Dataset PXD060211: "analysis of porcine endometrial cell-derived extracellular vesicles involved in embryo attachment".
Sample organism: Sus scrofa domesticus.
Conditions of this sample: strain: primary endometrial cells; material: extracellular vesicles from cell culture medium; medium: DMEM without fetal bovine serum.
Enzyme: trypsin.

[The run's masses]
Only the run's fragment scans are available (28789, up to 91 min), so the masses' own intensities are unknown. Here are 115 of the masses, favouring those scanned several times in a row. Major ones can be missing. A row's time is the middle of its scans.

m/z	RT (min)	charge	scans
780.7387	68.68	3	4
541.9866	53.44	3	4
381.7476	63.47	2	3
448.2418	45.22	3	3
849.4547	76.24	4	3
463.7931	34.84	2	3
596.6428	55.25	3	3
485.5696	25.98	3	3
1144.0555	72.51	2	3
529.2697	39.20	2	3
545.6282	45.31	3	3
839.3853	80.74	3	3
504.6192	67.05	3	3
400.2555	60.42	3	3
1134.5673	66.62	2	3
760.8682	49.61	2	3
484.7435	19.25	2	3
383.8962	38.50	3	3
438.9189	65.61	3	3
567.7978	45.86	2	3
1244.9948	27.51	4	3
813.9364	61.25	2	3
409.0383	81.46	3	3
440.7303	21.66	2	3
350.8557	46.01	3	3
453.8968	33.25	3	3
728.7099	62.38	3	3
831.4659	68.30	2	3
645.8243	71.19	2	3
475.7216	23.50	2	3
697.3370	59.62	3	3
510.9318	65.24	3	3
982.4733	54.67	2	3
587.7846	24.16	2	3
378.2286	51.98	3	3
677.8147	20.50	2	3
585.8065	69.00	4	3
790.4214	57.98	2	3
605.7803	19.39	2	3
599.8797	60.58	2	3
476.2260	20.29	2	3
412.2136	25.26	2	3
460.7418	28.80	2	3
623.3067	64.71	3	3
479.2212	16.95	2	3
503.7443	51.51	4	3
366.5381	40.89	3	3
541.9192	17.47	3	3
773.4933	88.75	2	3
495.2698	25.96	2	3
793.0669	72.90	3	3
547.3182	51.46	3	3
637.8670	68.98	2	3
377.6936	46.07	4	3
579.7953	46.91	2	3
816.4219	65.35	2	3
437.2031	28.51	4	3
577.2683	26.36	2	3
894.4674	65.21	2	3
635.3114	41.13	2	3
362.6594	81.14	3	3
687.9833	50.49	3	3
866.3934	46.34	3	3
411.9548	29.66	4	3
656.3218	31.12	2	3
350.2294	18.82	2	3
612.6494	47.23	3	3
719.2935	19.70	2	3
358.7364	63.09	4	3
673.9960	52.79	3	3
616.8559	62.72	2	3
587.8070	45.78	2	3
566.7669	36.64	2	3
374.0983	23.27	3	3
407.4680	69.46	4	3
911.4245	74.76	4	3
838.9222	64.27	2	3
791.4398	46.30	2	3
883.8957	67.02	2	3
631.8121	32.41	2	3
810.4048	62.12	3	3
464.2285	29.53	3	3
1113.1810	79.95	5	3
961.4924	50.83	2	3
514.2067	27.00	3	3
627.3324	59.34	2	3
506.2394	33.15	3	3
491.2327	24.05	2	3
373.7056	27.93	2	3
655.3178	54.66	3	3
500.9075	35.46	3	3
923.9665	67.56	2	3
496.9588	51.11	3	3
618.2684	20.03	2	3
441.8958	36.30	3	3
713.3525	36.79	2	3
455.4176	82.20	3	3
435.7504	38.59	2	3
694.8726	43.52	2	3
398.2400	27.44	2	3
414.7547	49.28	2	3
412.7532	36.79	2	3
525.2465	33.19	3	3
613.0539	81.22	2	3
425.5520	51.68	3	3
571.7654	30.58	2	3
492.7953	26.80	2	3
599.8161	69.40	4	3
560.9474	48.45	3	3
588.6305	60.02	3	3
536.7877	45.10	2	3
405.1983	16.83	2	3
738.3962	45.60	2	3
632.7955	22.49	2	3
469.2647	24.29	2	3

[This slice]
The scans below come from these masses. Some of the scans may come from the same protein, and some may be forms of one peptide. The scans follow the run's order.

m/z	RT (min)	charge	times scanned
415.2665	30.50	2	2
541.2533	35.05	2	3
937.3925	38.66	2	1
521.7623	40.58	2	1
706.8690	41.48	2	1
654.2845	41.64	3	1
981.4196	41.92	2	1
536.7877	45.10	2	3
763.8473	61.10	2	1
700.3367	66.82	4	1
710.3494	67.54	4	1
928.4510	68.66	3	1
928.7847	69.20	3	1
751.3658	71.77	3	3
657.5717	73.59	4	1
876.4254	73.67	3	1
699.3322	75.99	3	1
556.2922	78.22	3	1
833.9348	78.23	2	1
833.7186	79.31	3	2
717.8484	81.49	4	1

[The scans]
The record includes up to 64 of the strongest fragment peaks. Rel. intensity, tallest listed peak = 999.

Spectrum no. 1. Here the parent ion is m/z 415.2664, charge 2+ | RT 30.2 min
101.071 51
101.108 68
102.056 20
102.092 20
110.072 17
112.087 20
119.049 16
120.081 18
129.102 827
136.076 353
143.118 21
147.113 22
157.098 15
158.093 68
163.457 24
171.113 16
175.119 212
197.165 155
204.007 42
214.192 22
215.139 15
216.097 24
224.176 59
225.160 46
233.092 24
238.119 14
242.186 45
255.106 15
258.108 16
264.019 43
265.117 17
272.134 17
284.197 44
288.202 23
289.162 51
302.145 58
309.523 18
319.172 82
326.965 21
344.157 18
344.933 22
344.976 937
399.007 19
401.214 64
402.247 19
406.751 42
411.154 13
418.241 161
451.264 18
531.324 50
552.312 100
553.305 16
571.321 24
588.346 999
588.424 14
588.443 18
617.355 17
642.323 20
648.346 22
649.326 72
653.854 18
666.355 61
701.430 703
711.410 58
Peaks accounted for: y1 +R at 175.119, y3 +GS at 319.172, y4 +V at 418.241, y5 +L at 531.324, y6 +G at 588.346, y7 +L at 701.430, b2 +KL at 242.186, y1-17 at 158.093, y3-17 at 302.145, y4-17 at 401.214, y6-17 at 571.321, b2-18 at 224.176, b2-17 at 225.160, a1 at 101.108, a2 at 214.192, prec-17(2+) at 406.751, internal-VG-28 at 129.102, internal-LG-28 at 143.118, internal-VG at 157.098, internal-LG at 171.113, internal-LGL at 284.197, R-17 immonium at 112.087
Putative peptide: KLGLVGSR [secure]

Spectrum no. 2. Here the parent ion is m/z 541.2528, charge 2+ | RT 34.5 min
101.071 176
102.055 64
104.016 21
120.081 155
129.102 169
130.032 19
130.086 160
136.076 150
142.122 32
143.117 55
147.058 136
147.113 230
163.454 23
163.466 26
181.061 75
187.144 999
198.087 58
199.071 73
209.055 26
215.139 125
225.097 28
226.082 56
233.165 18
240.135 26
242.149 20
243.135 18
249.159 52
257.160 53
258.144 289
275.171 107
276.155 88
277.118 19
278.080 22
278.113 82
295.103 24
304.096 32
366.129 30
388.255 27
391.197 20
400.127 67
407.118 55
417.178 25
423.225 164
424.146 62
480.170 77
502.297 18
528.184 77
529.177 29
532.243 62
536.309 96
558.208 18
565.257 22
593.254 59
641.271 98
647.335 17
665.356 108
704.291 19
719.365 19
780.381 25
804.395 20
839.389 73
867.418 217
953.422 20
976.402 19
Peaks accounted for: y1 +K at 147.113, y2 +E at 276.155, y3 +F at 423.225, y4 +L at 536.309, y5 +E at 665.356, y6 +C[+71.0371] at 839.389, y1-18 at 129.102, y1-17 at 130.086, y2-18 at 258.144, y5-18 at 647.335, b2-18 at 225.097, b2-17 at 226.082, b3-17 at 400.127, b4-18 at 528.184, b4-17 at 529.177, b5-18 at 641.271, a1 at 101.071, prec-18(2+) at 532.243, internal-C[+71.0371]EL at 417.178, E immonium at 102.055, F immonium at 120.081
Putative peptide: QNC[+71.0371]ELFEK [probable]

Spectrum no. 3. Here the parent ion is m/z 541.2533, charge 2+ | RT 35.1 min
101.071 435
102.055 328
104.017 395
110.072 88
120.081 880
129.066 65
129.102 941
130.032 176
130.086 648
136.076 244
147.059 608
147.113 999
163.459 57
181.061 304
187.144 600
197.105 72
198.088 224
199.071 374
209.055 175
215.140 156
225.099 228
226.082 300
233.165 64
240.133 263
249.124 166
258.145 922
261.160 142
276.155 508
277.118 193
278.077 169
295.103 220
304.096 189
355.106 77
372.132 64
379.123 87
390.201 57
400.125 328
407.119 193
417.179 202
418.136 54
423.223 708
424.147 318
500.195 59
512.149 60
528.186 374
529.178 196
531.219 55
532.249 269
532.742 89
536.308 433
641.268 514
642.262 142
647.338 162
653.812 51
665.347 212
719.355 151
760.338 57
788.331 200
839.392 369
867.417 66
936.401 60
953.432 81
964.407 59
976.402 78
The same precursor as scan 2. Shared peaks include that scan's y1, y2, y3, y4, y5 and y6.
Peaks accounted for: y1 +K at 147.113, y2 +E at 276.155, y3 +F at 423.223, y4 +L at 536.308, y5 +E at 665.347, y6 +C[+71.0371] at 839.392, y7 +N at 953.432, y1-18 at 129.102, y1-17 at 130.086, y2-18 at 258.145, y5-18 at 647.338, y7-17 at 936.401, b2-18 at 225.099, b2-17 at 226.082, b3-17 at 400.125, b4-18 at 528.186, b4-17 at 529.178, b5-18 at 641.268, b5-17 at 642.262, b6-18 at 788.331, a1 at 101.071, prec-18(2+) at 532.249, prec-17(2+) at 532.742, internal-LF-28 at 233.165, internal-FE-28 at 249.124, internal-LF at 261.160, internal-FE at 277.118, internal-C[+71.0371]E at 304.096, internal-ELF at 390.201, internal-C[+71.0371]EL at 417.179, internal-NC[+71.0371]E at 418.136, internal-NC[+71.0371]EL at 531.219, E immonium at 102.055, F immonium at 120.081
Putative peptide: QNC[+71.0371]ELFEK [probable]

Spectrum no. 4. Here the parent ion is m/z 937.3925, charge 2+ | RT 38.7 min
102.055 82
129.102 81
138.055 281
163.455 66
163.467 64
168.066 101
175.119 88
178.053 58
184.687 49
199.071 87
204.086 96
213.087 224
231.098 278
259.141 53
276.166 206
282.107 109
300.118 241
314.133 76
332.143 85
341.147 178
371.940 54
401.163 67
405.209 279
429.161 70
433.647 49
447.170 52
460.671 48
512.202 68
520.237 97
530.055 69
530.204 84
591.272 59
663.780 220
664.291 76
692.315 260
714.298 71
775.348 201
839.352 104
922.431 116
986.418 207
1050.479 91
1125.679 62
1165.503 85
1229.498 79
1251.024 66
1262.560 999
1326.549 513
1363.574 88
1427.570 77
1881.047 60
Peaks accounted for: y1 +R at 175.119, y2 +T at 276.166, y3 +E at 405.209, y4 +D at 520.237, y5 +A at 591.272, y6 +T at 692.315, y7 +M[+15.9949] at 839.352, y8 +F at 986.418, y10 +DQ at 1229.498, y11 +P at 1326.549, y11(2+) at 663.780, y12(2+) +T at 714.298, b4 at 447.170, y2-17 at 259.141, y9-64 at 1050.479, y10-64 at 1165.503, y11-64 at 1262.560, b2-18 at 199.071, b3-18 at 300.118, b4-18 at 429.161, b5-18 at 530.204, a1 at 102.055, internal-PD at 213.087, internal-TE at 231.098, internal-TPD at 314.133, internal-TET at 332.143
Putative peptide: ESTETPDQFM[+15.9949]TADETR [secure]

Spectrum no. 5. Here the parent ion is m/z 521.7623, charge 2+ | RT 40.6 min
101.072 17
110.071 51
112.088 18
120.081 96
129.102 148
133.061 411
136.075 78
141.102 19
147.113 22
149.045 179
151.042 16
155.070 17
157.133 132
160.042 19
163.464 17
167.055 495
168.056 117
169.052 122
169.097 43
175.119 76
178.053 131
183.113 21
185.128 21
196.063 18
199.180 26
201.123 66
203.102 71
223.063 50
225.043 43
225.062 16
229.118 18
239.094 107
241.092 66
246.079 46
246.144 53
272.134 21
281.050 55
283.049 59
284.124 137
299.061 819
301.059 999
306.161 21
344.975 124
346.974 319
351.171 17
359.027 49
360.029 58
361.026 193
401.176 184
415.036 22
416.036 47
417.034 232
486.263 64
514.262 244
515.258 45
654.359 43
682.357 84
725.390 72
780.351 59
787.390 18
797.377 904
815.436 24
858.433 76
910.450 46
Peaks accounted for: y1 +N at 133.061, y2 +L at 246.144, b2 +RD at 272.134, b3 +E at 401.176, b4 +L at 514.262, b5(2+) +P at 306.161, b6 +A at 682.357, b7 +D at 797.377, y2-17 at 229.118, b7-17 at 780.351, a4 at 486.263, a6 at 654.359, internal-PAD at 284.124, R-17 immonium at 112.088
Putative peptide: RDELPADLN [secure]

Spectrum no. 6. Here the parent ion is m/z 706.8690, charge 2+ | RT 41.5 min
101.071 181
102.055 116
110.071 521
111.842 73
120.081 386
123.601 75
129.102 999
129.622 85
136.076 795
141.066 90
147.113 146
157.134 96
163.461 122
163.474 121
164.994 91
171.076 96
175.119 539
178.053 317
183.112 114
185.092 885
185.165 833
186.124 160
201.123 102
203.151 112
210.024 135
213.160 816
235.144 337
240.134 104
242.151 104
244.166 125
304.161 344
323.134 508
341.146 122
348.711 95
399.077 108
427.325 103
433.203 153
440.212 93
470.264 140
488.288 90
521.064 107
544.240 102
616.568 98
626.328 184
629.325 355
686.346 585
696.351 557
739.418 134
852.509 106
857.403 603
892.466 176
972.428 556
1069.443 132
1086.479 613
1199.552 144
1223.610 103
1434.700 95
Peaks accounted for: y1 +R at 175.119, y2 +E at 304.161, y3 +E at 433.203, y5 +PV at 629.325, y6 +G at 686.346, y8 +GN at 857.403, y9 +N[+0.9840] at 972.428, y10 +N at 1086.479, y11 +I at 1199.552, b2 +LV at 213.160, y10-17 at 1069.443, a2 at 185.165, E immonium at 102.055
Putative peptide: LVINN[+0.9840]GNGPVEER via the M+1 peak [probable]

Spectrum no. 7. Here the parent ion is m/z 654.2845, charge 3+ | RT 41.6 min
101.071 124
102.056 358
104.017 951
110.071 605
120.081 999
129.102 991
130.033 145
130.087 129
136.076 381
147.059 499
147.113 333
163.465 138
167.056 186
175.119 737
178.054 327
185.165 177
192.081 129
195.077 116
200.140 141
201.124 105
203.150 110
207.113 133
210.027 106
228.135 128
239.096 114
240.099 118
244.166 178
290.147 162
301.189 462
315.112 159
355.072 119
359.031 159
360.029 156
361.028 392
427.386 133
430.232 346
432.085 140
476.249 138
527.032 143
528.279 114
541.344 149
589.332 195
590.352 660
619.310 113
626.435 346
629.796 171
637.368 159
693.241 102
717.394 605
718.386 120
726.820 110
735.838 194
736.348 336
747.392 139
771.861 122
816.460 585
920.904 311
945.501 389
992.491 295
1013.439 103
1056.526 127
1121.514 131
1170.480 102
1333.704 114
Peaks accounted for: y1 +K at 147.113, y2 +P at 244.166, y3 +G at 301.189, y4 +E at 430.232, y7 +FAV at 747.392, y9 +AC[+71.0371] at 992.491, y10 +E at 1121.514, y11(2+) +H at 629.796, y13(2+) +PD at 735.838, y1-18 at 129.102, y1-17 at 130.087, y13-18(2+) at 726.820, a1 at 147.059, E immonium at 102.056, H immonium at 110.071, F immonium at 120.081
Putative peptide: C[+71.0371]C[+71.0371]AAPDHEAC[+71.0371]FAVEGPK [probable]

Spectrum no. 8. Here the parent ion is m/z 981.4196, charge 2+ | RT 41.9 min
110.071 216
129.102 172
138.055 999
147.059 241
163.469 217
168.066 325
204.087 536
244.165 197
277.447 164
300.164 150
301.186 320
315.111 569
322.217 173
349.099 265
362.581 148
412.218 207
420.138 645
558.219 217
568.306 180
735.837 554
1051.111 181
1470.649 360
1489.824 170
Peaks accounted for: y2 +PK at 244.165, y3 +G at 301.186, y13(2+) at 735.837, b2 +C[+71.0371]C[+71.0371] at 349.099, b3 +A at 420.138, y1-18 at 129.102, y4-18 at 412.218, a1 at 147.059, H immonium at 110.071
Putative peptide: C[+71.0371]C[+71.0371]AAPDHEAC[+71.0371]FAVEGPK via the M+1 peak [probable]

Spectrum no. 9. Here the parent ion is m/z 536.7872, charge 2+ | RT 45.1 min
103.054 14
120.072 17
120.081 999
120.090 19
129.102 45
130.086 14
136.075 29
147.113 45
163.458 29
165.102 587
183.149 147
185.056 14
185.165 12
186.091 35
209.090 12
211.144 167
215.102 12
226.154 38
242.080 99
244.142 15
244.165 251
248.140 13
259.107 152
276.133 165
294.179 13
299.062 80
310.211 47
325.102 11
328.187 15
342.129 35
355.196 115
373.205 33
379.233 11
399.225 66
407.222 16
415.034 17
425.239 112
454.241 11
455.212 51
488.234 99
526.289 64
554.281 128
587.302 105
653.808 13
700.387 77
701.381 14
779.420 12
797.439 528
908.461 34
Peaks accounted for: y1 +K at 147.113, y2 +P at 244.165, y3 +E at 373.205, y4 +D at 488.234, y5 +V at 587.302, y6 +L at 700.387, y7 +P at 797.439, y7(2+) at 399.225, b2 +FQ at 276.133, y1-18 at 129.102, y1-17 at 130.086, y2-18 at 226.154, y3-18 at 355.196, b2-17 at 259.107, a2 at 248.140, internal-PL-28 at 183.149, internal-PL at 211.144, internal-VD at 215.102, internal-PLV at 310.211, internal-LVD at 328.187, internal-DEP at 342.129, internal-PLVD at 425.239, internal-PLVDE at 554.281, F immonium at 120.081
Putative peptide: FQPLVDEPK [secure]

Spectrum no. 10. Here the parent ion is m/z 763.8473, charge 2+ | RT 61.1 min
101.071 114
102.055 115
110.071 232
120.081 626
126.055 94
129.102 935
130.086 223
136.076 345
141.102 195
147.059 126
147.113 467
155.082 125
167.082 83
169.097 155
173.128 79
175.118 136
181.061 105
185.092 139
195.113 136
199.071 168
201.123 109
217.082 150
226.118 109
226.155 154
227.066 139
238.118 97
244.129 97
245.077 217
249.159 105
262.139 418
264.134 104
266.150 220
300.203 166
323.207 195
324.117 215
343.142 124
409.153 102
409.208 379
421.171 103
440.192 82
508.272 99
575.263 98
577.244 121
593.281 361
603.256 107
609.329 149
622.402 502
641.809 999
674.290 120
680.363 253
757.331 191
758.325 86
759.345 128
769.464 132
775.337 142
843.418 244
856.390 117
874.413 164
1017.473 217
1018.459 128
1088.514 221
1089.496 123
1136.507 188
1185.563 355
Peaks accounted for: y1 +K at 147.113, y2 +D at 262.139, y3 +F at 409.208, y4 +V at 508.272, y5 +T at 609.329, y6 +A at 680.363, y7 +Y at 843.418, y8 +C[+71.0371] at 1017.473, y9 +A at 1088.514, y10 +P at 1185.563, y10(2+) at 593.281, y11(2+) +P at 641.809, b2 +ED at 245.077, y1-18 at 129.102, y1-17 at 130.086, y2-18 at 244.129, b2-18 at 227.066, b3-18 at 324.117, b4-18 at 421.171, a1 at 102.055, a2 at 217.082, internal-PA-28 at 141.102, internal-PA at 169.097, internal-TV-28 at 173.128, internal-PP at 195.113, internal-TV at 201.123, internal-PPA at 266.150, internal-PAC[+71.0371] at 343.142, internal-AC[+71.0371]Y at 409.153, internal-PAC[+71.0371]YA at 577.244, internal-PPAC[+71.0371]Y at 603.256, F immonium at 120.081, Y immonium at 136.076
Putative peptide: EDPPAC[+71.0371]YATVFDK [probable]

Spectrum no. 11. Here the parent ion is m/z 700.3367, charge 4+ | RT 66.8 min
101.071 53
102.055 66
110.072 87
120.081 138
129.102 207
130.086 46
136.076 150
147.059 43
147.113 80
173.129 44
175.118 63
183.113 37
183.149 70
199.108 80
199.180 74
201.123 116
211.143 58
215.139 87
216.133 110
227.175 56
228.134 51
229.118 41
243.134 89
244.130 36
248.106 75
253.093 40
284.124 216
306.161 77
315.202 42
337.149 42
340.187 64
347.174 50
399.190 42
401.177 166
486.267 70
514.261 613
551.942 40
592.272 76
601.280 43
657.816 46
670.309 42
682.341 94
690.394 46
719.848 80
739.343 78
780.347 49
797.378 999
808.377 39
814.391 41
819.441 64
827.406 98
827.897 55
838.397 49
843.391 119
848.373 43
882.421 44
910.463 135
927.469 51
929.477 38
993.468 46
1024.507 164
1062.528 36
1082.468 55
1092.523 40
Peaks accounted for: y1 +K at 147.113, b3 +RDE at 401.177, b4 +L at 514.261, b5(2+) +P at 306.161, b7 +AD at 797.378, b7(2+) at 399.190, b8 +L at 910.463, b9 +N at 1024.507, y1-18 at 129.102, y1-17 at 130.086, b7-17 at 780.347, a4 at 486.267, internal-LP-28 at 183.149, internal-DL-28 at 201.123, internal-LP at 211.143, internal-EL-28 at 215.139, internal-DK-28 at 216.133, internal-LN at 228.134, internal-DL at 229.118, internal-EL at 243.134, internal-DK at 244.130, internal-PAD at 284.124, internal-ELP at 340.187, E immonium at 102.055, H immonium at 110.072, F immonium at 120.081
Putative peptide: RDELPADLNPLEH[+15.9949]DFVEDKEVC[+71.0371]K [outside chance]; or RDELPADLNP[+15.9949]LEHDFVEDKEVC[+71.0371]K [outside chance]
Too few site-determining ions to place the modification firmly.

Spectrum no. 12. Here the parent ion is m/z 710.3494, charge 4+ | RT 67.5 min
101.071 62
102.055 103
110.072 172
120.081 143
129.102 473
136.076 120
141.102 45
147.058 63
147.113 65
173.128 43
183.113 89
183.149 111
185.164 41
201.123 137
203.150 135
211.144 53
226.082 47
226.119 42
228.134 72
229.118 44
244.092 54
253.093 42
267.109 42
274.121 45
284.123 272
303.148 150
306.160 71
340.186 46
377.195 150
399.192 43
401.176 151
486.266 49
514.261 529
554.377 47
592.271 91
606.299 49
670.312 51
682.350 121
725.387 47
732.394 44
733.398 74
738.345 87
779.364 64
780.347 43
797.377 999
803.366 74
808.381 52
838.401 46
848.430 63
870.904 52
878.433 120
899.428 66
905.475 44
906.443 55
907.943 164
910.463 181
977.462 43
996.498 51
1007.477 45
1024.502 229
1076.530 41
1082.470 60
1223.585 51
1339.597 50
Peaks accounted for: y1 +K at 147.113, y5 at 733.398, y7 +ED at 977.462, y8 +V at 1076.530, y9 +F at 1223.585, y11(2+) +HD at 738.345, y14(2+) +PLE at 907.943, b3 +RDE at 401.176, b4 +L at 514.261, b5(2+) +P at 306.160, b6 +A at 682.350, b7 +D at 797.377, b7(2+) at 399.192, b8 +L at 910.463, b9 +N at 1024.502, b14(2+) at 808.381, y1-18 at 129.102, y2-18 at 303.148, y14-17(2+) at 899.428, b7-18 at 779.364, b7-17 at 780.347, b9-17 at 1007.477, a4 at 486.266, internal-LP-28 at 183.149, internal-DL-28 at 201.123, internal-LP at 211.144, internal-LN at 228.134, internal-DL at 229.118, internal-HD at 253.093, internal-EH at 267.109, internal-VC[+71.0371] at 274.121, internal-PAD at 284.123, internal-ELP at 340.186, internal-PLEHD at 592.271, E immonium at 102.055, H immonium at 110.072, F immonium at 120.081
Putative peptide: RDELPADLNPLEHDFVEDK[+56.0262]EVC[+71.0371]K [uncertain]

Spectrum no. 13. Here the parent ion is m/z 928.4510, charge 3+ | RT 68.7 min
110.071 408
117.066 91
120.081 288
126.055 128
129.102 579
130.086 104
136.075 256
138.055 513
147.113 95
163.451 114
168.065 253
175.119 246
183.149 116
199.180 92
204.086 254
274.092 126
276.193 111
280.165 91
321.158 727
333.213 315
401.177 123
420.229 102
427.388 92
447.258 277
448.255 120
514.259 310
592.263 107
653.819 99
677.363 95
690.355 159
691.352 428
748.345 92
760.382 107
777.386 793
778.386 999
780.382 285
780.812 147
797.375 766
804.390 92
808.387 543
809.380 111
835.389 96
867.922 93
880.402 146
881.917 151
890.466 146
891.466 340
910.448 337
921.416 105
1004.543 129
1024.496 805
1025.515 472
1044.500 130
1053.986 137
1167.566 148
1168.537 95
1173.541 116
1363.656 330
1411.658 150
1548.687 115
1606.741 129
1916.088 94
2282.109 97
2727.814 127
Peaks accounted for: y1 +K at 147.113, y2 +C[+71.0371] at 321.158, y3 +V at 420.229, y5 +KE at 677.363, y7 +ED at 921.416, y9 +FV at 1167.566, y12 +EHD at 1548.687, b3 +RDE at 401.177, b4 +L at 514.259, b7 +PAD at 797.375, b8 +L at 910.448, b9 +N at 1024.496, b14(2+) at 808.387, b15(2+) +F at 881.917, y1-18 at 129.102, y1-17 at 130.086, b18-18(2+) at 1044.500, b20-17(2+) at 1173.541, H immonium at 110.071, F immonium at 120.081
Putative peptide: RDELPADLNPLEHDFVEDKEVC[+71.0371]K via the M+1 peak [probable]

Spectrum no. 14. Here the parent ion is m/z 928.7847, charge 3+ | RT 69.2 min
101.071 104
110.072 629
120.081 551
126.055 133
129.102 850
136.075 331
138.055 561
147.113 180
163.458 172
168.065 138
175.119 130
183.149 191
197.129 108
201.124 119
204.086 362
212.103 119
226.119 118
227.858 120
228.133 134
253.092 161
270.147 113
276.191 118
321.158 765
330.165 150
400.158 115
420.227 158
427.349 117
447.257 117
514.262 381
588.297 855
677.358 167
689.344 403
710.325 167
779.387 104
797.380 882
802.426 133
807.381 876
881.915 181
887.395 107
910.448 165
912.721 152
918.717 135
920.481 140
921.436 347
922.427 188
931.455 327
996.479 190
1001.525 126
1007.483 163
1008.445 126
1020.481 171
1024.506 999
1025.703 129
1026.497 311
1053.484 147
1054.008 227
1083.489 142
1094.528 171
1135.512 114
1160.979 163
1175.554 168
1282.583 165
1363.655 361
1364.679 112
Peaks accounted for: y1 +K at 147.113, y2 +C[+71.0371] at 321.158, y3 +V at 420.227, y5 +KE at 677.358, y7 +ED at 921.436, y10 +DFV at 1282.583, y11(2+) +H at 710.325, b4 at 514.262, b7 +PAD at 797.380, b8 +L at 910.448, b9 +N at 1024.506, b15(2+) at 881.915, b16(2+) +V at 931.455, b18(2+) +ED at 1053.484, y1-18 at 129.102, b9-17 at 1007.483, prec-17(3+) at 922.427, internal-HDF at 400.158, H immonium at 110.072, F immonium at 120.081
Putative peptide: RDELPADLNPLEHDFVEDKEVC[+71.0371]K via the M+2 peak [probable]

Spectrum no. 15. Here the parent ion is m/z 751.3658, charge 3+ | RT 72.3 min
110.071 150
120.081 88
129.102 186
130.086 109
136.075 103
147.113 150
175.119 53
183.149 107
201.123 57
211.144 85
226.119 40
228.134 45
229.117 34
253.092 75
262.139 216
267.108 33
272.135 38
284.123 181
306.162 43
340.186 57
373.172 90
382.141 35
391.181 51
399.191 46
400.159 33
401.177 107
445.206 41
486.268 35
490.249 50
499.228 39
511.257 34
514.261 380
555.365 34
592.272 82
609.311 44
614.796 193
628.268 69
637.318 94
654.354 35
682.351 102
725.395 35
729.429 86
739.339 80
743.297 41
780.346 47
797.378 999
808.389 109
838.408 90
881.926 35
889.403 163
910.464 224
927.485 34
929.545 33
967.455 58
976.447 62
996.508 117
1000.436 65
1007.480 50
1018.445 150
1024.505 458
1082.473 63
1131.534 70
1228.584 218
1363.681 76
Relative to scan 5, the neutral mass is about 1209.57 Da heavier. Shared peaks include that scan's b2, b3, b4, b5(2+), b6 and b7.
Peaks accounted for: y1 +K at 147.113, y2 +D at 262.139, y3 +E at 391.181, y4 +V at 490.249, y5 +F at 637.318, y7 +HD at 889.403, y7(2+) at 445.206, y8 +E at 1018.445, y9 +L at 1131.534, y10 +P at 1228.584, y10(2+) at 614.796, b2 +RD at 272.135, b3 +E at 401.177, b4 +L at 514.261, b5(2+) +P at 306.162, b6 +A at 682.351, b7 +D at 797.378, b7(2+) at 399.191, b8 +L at 910.464, b9 +N at 1024.505, b12 +PLE at 1363.681, b14(2+) +HD at 808.389, b15(2+) +F at 881.926, y1-18 at 129.102, y1-17 at 130.086, y3-18 at 373.172, y8-18 at 1000.436, b7-17 at 780.346, b9-17 at 1007.480, b11-17(2+) at 609.311, a4 at 486.268, a6 at 654.354, a9 at 996.508, internal-LP-28 at 183.149, internal-DL-28 at 201.123, internal-LP at 211.144, internal-LN at 228.134, internal-DL at 229.117, internal-HD at 253.092, internal-EH at 267.108, internal-PAD at 284.123, internal-ELP at 340.186, internal-HDF at 400.159, internal-HDFV at 499.228, internal-PLEHD at 592.272, internal-PLEHDF at 739.339, H immonium at 110.071, F immonium at 120.081
Putative peptide: RDELPADLNPLEHDFVEDK [secure]

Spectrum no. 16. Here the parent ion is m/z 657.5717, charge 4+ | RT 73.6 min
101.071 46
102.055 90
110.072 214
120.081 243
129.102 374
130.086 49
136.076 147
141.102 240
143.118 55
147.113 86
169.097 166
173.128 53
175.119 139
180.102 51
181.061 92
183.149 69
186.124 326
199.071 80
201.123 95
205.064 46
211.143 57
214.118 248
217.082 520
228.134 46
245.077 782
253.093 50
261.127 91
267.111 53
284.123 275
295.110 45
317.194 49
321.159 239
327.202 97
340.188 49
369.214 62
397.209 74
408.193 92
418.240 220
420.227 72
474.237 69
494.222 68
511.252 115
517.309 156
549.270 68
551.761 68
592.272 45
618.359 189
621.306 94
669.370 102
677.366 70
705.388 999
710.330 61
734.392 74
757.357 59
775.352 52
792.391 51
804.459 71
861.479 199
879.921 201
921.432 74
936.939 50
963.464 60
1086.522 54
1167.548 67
Peaks accounted for: y1 +K at 147.113, y2 +C[+71.0371] at 321.159, y3 +V at 420.227, y4 +E at 549.270, y5 +K at 677.366, y6 +D at 792.391, y7 +E at 921.432, y11(2+) at 710.330, y14(2+) +PLE at 879.921, y15(2+) +N at 936.939, y18(2+) +ADL at 1086.522, b2 +DE at 245.077, y1-18 at 129.102, y1-17 at 130.086, a2 at 217.082, internal-PAD at 284.123, internal-ELP at 340.188, internal-LPAD at 397.209, internal-PADLN at 511.252, internal-PLEHD at 592.272, E immonium at 102.055, H immonium at 110.072, F immonium at 120.081
Putative peptide: DELPADLNPLEHDFVEDKEVC[+71.0371]K via the M+1 peak [probable]

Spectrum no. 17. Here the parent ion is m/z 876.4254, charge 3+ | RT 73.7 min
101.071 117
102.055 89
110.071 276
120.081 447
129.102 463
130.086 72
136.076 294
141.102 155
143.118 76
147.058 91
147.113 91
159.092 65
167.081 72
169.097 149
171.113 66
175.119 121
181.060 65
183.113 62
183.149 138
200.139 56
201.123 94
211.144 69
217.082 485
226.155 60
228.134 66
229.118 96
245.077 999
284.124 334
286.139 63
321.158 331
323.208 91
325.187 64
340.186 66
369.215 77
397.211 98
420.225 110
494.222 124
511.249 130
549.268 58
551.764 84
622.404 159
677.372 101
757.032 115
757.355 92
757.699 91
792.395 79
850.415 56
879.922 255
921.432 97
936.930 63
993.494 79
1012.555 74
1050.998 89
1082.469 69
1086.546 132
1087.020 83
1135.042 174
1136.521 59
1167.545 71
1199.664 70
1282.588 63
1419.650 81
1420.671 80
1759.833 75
Peaks accounted for: y1 +K at 147.113, y2 +C[+71.0371] at 321.158, y3 +V at 420.225, y4 +E at 549.268, y5 +K at 677.372, y6 +D at 792.395, y7 +E at 921.432, y10 +DFV at 1282.588, y11 +H at 1419.650, y14(2+) +PLE at 879.922, y15(2+) +N at 936.930, y16(2+) +L at 993.494, y17(2+) +D at 1050.998, y19(2+) +PA at 1135.042, y19(3+) at 757.032, b2 +DE at 245.077, y1-18 at 129.102, y1-17 at 130.086, a2 at 217.082, internal-PA-28 at 141.102, internal-PA at 169.097, internal-LP-28 at 183.149, internal-LN-28 at 200.139, internal-DL-28 at 201.123, internal-LP at 211.144, internal-LN at 228.134, internal-DL at 229.118, internal-PAD at 284.124, internal-LNP at 325.187, internal-ELP at 340.186, internal-PADLN at 511.249, E immonium at 102.055, H immonium at 110.071, F immonium at 120.081
Putative peptide: DELPADLNPLEHDFVEDKEVC[+71.0371]K via the M+1 peak [probable]

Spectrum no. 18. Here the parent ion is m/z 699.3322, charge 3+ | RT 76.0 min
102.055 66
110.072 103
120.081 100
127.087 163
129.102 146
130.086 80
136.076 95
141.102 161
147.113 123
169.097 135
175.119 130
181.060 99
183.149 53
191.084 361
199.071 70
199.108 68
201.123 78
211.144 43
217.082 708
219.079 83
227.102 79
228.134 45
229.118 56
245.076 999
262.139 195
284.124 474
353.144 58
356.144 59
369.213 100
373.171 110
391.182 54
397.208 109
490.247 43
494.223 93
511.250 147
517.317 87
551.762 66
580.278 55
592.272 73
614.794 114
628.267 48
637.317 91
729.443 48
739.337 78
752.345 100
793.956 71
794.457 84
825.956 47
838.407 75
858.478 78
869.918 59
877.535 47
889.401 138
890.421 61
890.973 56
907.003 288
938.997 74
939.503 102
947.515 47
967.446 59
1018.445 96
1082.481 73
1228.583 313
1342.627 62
Relative to scan 15, the neutral mass is about 156.10 Da lighter. Shared peaks include scan 15's y2, y3, y4, y5, y7, y8, y10 and y10(2+). Shifted by that mass: that scan's b3 to 245.076 (b2 here).
Peaks accounted for: y1 +K at 147.113, y2 +D at 262.139, y3 +E at 391.182, y4 +V at 490.247, y5 +F at 637.317, y6 +D at 752.345, y7 +H at 889.401, y8 +E at 1018.445, y10 +PL at 1228.583, y10(2+) at 614.794, y11 +N at 1342.627, y15(2+) at 869.918, y15(3+) at 580.278, b2 +DE at 245.076, y1-18 at 129.102, y1-17 at 130.086, y3-18 at 373.171, a2 at 217.082, internal-PA-28 at 141.102, internal-PA at 169.097, internal-LP-28 at 183.149, internal-DL-28 at 201.123, internal-LP at 211.144, internal-LN at 228.134, internal-DL at 229.118, internal-PAD at 284.124, internal-LPAD at 397.208, internal-PADLN at 511.250, internal-PLEHD at 592.272, internal-PLEHDF at 739.337, E immonium at 102.055, H immonium at 110.072, F immonium at 120.081
Putative peptide: DELPADLNPLEHDFVEDK [secure]

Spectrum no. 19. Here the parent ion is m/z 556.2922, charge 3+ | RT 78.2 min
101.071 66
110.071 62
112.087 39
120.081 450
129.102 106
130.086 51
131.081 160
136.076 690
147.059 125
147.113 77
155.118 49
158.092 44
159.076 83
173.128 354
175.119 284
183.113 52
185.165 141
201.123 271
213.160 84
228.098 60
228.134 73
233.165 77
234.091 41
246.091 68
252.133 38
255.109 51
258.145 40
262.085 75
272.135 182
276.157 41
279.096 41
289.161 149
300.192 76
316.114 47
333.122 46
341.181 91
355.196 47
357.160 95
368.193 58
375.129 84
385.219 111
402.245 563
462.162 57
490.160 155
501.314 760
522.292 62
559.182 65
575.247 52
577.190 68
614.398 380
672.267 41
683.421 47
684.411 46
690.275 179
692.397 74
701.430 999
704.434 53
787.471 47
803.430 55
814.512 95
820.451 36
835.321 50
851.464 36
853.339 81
Peaks accounted for: y1 +R at 175.119, y2 +N at 289.161, y3 +L at 402.245, y4 +V at 501.314, y5 +L at 614.398, y6 +S at 701.430, y7 +L at 814.512, b2 +LS at 201.123, b5 +C[+71.0371]AE at 575.247, b6 +D at 690.275, b7 +Y at 853.339, y1-17 at 158.092, y2-17 at 272.135, y3-17 at 385.219, y6-18 at 683.421, b2-18 at 183.113, b3-18 at 357.160, b6-18 at 672.267, b7-18 at 835.321, a2 at 173.128, internal-LV-28 at 185.165, internal-LV at 213.160, internal-LN at 228.134, internal-SC[+71.0371]-28 at 234.091, internal-C[+71.0371]A at 246.091, internal-SC[+71.0371] at 262.085, internal-DY at 279.096, internal-SLV at 300.192, internal-AED at 316.114, internal-SC[+71.0371]A at 333.122, internal-SC[+71.0371]AE at 462.162, internal-C[+71.0371]AED at 490.160, R-17 immonium at 112.087, Y immonium at 136.076
Putative peptide: LSC[+71.0371]AEDYLSLVLNR [probable]

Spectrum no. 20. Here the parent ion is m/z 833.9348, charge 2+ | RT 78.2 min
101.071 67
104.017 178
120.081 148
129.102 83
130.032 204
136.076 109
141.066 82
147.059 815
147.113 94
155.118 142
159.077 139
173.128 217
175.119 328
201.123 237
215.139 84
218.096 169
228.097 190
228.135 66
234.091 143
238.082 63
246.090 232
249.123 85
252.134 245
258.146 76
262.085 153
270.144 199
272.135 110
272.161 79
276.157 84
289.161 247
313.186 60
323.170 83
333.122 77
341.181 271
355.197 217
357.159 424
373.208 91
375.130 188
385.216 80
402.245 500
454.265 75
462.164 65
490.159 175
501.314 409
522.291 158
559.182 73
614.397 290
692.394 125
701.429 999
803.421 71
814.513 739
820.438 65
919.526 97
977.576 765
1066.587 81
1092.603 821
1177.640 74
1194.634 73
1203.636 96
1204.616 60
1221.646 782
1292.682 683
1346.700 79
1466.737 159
The same neutral mass as scan 19, in a different charge state and at about the same time. Recurring here: scan 19's b2, y1, y2, y3, y4, y5, y6 and y7.
Peaks accounted for: y1 +R at 175.119, y2 +N at 289.161, y3 +L at 402.245, y4 +V at 501.314, y5 +L at 614.397, y6 +S at 701.429, y7 +L at 814.513, y8 +Y at 977.576, y9 +D at 1092.603, y10 +E at 1221.646, y11 +A at 1292.682, y12 +C[+71.0371] at 1466.737, b2 +LS at 201.123, y2-17 at 272.135, y3-17 at 385.216, y10-18 at 1203.636, y10-17 at 1204.616, b3-18 at 357.159, a2 at 173.128, internal-C[+71.0371]A-28 at 218.096, internal-LN at 228.135, internal-SC[+71.0371]-28 at 234.091, internal-C[+71.0371]A at 246.090, internal-SC[+71.0371] at 262.085, internal-SC[+71.0371]A at 333.122, internal-C[+71.0371]AE at 375.130, internal-SC[+71.0371]AE at 462.164, internal-C[+71.0371]AED at 490.159, Y immonium at 136.076
Putative peptide: LSC[+71.0371]AEDYLSLVLNR [probable]

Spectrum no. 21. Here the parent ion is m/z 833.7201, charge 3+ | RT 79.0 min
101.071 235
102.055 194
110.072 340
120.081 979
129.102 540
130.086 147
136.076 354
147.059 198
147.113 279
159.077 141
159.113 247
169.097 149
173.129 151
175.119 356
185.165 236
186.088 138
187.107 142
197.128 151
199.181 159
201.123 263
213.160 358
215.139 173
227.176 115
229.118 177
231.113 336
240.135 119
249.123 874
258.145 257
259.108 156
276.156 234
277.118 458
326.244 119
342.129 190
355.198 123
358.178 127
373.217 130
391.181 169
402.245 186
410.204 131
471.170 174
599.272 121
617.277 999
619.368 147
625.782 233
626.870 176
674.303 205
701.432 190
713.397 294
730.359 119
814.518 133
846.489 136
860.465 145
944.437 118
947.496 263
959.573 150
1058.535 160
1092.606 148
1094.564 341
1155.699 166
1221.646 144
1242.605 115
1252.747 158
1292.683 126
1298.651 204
Peaks accounted for: y1 +K at 147.113, y2 +E at 276.156, y3 +D at 391.181, y5 +PE at 617.277, y6 +L at 730.359, b2 +EF at 277.118, y1-18 at 129.102, y1-17 at 130.086, y2-18 at 258.145, y5-18 at 599.272, b2-18 at 259.108, b3-18 at 358.178, a1 at 102.055, a2 at 249.123, internal-PED at 342.129, internal-PEDE at 471.170, H immonium at 110.072, F immonium at 120.081
Putative peptide: EFVEGTFTFHADLC[+71.0371]TLPEDEK [probable]

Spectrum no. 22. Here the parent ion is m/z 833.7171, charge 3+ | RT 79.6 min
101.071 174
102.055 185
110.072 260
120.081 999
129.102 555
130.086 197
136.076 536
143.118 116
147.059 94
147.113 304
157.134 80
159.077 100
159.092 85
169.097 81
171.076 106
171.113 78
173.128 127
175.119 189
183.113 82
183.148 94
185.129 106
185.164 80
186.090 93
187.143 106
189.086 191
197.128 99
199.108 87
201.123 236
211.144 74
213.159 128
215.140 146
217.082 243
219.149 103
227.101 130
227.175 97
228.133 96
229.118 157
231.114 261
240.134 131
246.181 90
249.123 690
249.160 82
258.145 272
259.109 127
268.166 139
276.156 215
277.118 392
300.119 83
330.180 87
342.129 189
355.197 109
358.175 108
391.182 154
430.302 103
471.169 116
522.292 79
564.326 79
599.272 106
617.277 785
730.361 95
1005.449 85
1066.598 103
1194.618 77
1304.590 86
Same precursor as scan 21. Recurring here: scan 21's b2, y1, y2, y3, y5 and y6.
Peaks accounted for: y1 +K at 147.113, y2 +E at 276.156, y3 +D at 391.182, y5 +PE at 617.277, y6 +L at 730.361, y8 +C[+71.0371]T at 1005.449, b2 +EF at 277.118, y1-18 at 129.102, y1-17 at 130.086, y2-18 at 258.145, y5-18 at 599.272, b2-18 at 259.109, b3-18 at 358.175, a1 at 102.055, a2 at 249.123, internal-GT at 159.077, internal-LP-28 at 183.148, internal-TL-28 at 187.143, internal-TL-18 at 197.128, internal-PE-28 at 199.108, internal-VE-28 at 201.123, internal-LP at 211.144, internal-TL at 215.140, internal-PE at 227.101, internal-VE at 229.118, internal-PED at 342.129, internal-PEDE at 471.169, H immonium at 110.072, F immonium at 120.081
Putative peptide: EFVEGTFTFHADLC[+71.0371]TLPEDEK [probable]

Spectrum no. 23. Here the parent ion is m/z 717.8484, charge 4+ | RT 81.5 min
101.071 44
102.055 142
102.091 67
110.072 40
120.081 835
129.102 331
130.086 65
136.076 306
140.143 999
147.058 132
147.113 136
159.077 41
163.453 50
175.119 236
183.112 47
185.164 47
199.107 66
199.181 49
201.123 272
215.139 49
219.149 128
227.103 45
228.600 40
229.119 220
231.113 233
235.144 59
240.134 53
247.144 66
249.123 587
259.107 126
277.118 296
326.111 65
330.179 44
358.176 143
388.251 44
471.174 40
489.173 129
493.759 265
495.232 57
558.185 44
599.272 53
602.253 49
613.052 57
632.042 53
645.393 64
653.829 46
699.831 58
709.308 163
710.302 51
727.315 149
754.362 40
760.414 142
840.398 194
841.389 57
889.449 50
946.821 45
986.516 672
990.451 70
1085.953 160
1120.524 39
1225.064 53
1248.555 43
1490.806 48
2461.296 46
Compared with scan 21, the neutral mass is about 369.23 Da heavier. Recurring here: that scan's b2 and y1. Shifted by that mass: that scan's y2 to 645.393 (y5 here), y3 to 760.414 (y6 here), y5 to 986.516 (y8 here).
Peaks accounted for: y1 +K at 147.113, y3 +QI at 388.251, y5 +EK at 645.393, y6 +D at 760.414, y7 +E at 889.449, y8 +P at 986.516, y8(2+) at 493.759, b2 +EF at 277.118, b17(2+) at 990.451, y1-18 at 129.102, y1-17 at 130.086, b2-18 at 259.107, b3-18 at 358.176, b11-18 at 1248.555, a1 at 102.055, a2 at 249.123, internal-GT at 159.077, internal-PE-28 at 199.107, internal-VE-28 at 201.123, internal-TL at 215.139, internal-FV-28 at 219.149, internal-PE at 227.103, internal-VE at 229.119, internal-FV at 247.144, Q immonium at 101.071, H immonium at 110.072, F immonium at 120.081
Putative peptide: EFVEGTFTFHADLC[+71.0371]TLPEDEKQIK [probable]

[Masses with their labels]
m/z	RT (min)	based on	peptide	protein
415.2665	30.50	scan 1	KLGLVGSR	ALB
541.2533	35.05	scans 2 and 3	QNC[+71.0371]ELFEK	ALB
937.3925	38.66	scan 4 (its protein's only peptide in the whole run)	ESTETPDQFM[+15.9949]TADETR	CD44 antigen (A0A8D1W5I2) (rests on one peptide)
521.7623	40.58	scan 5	RDELPADLN	ALB
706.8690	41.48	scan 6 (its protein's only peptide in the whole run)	LVINN[+0.9840]GNGPVEER via the M+1 peak	CD44 antigen (A0A8D1W5I2) (rests on one peptide)
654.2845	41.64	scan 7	C[+71.0371]C[+71.0371]AAPDHEAC[+71.0371]FAVEGPK	ALB
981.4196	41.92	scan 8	C[+71.0371]C[+71.0371]AAPDHEAC[+71.0371]FAVEGPK via the M+1 peak	ALB
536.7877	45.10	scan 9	FQPLVDEPK	ALB
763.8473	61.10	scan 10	EDPPAC[+71.0371]YATVFDK	ALB
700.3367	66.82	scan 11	RDELPADLNPLEH[+15.9949]DFVEDKEVC[+71.0371]K (only a guess)	ALB, if the peptide is right
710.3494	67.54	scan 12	RDELPADLNPLEHDFVEDK[+56.0262]EVC[+71.0371]K (only a guess)	ALB, if the peptide is right
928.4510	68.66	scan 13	RDELPADLNPLEHDFVEDKEVC[+71.0371]K via the M+1 peak	ALB
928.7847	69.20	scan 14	RDELPADLNPLEHDFVEDKEVC[+71.0371]K via the M+2 peak	ALB
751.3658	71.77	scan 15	RDELPADLNPLEHDFVEDK	ALB
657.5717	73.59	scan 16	DELPADLNPLEHDFVEDKEVC[+71.0371]K via the M+1 peak	ALB
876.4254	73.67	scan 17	DELPADLNPLEHDFVEDKEVC[+71.0371]K via the M+1 peak	ALB
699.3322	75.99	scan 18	DELPADLNPLEHDFVEDK	ALB
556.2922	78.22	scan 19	LSC[+71.0371]AEDYLSLVLNR	ALB
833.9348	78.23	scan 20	LSC[+71.0371]AEDYLSLVLNR	ALB
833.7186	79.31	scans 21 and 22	EFVEGTFTFHADLC[+71.0371]TLPEDEK	ALB
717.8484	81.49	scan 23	EFVEGTFTFHADLC[+71.0371]TLPEDEKQIK	ALB

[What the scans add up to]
- Scans 1, 2, 3, 5, 7, 8, 9, 10, 13, 14, 15, 16, 17, 18, 19, 20, 21, 22 and 23: 13 peptides of Albumin (ALB, P08835). These scans cover residues 318-340, 387-408, 413-420, 452-459, 469-482, 524-547 and 581-597 of its 607 residues. Scans 11 and 12 may belong here too.
- Scans 4 and 6: 2 peptides of CD44 antigen (A0A8D1W5I2). These scans cover residues 741-753 and 775-790 of its 801 residues.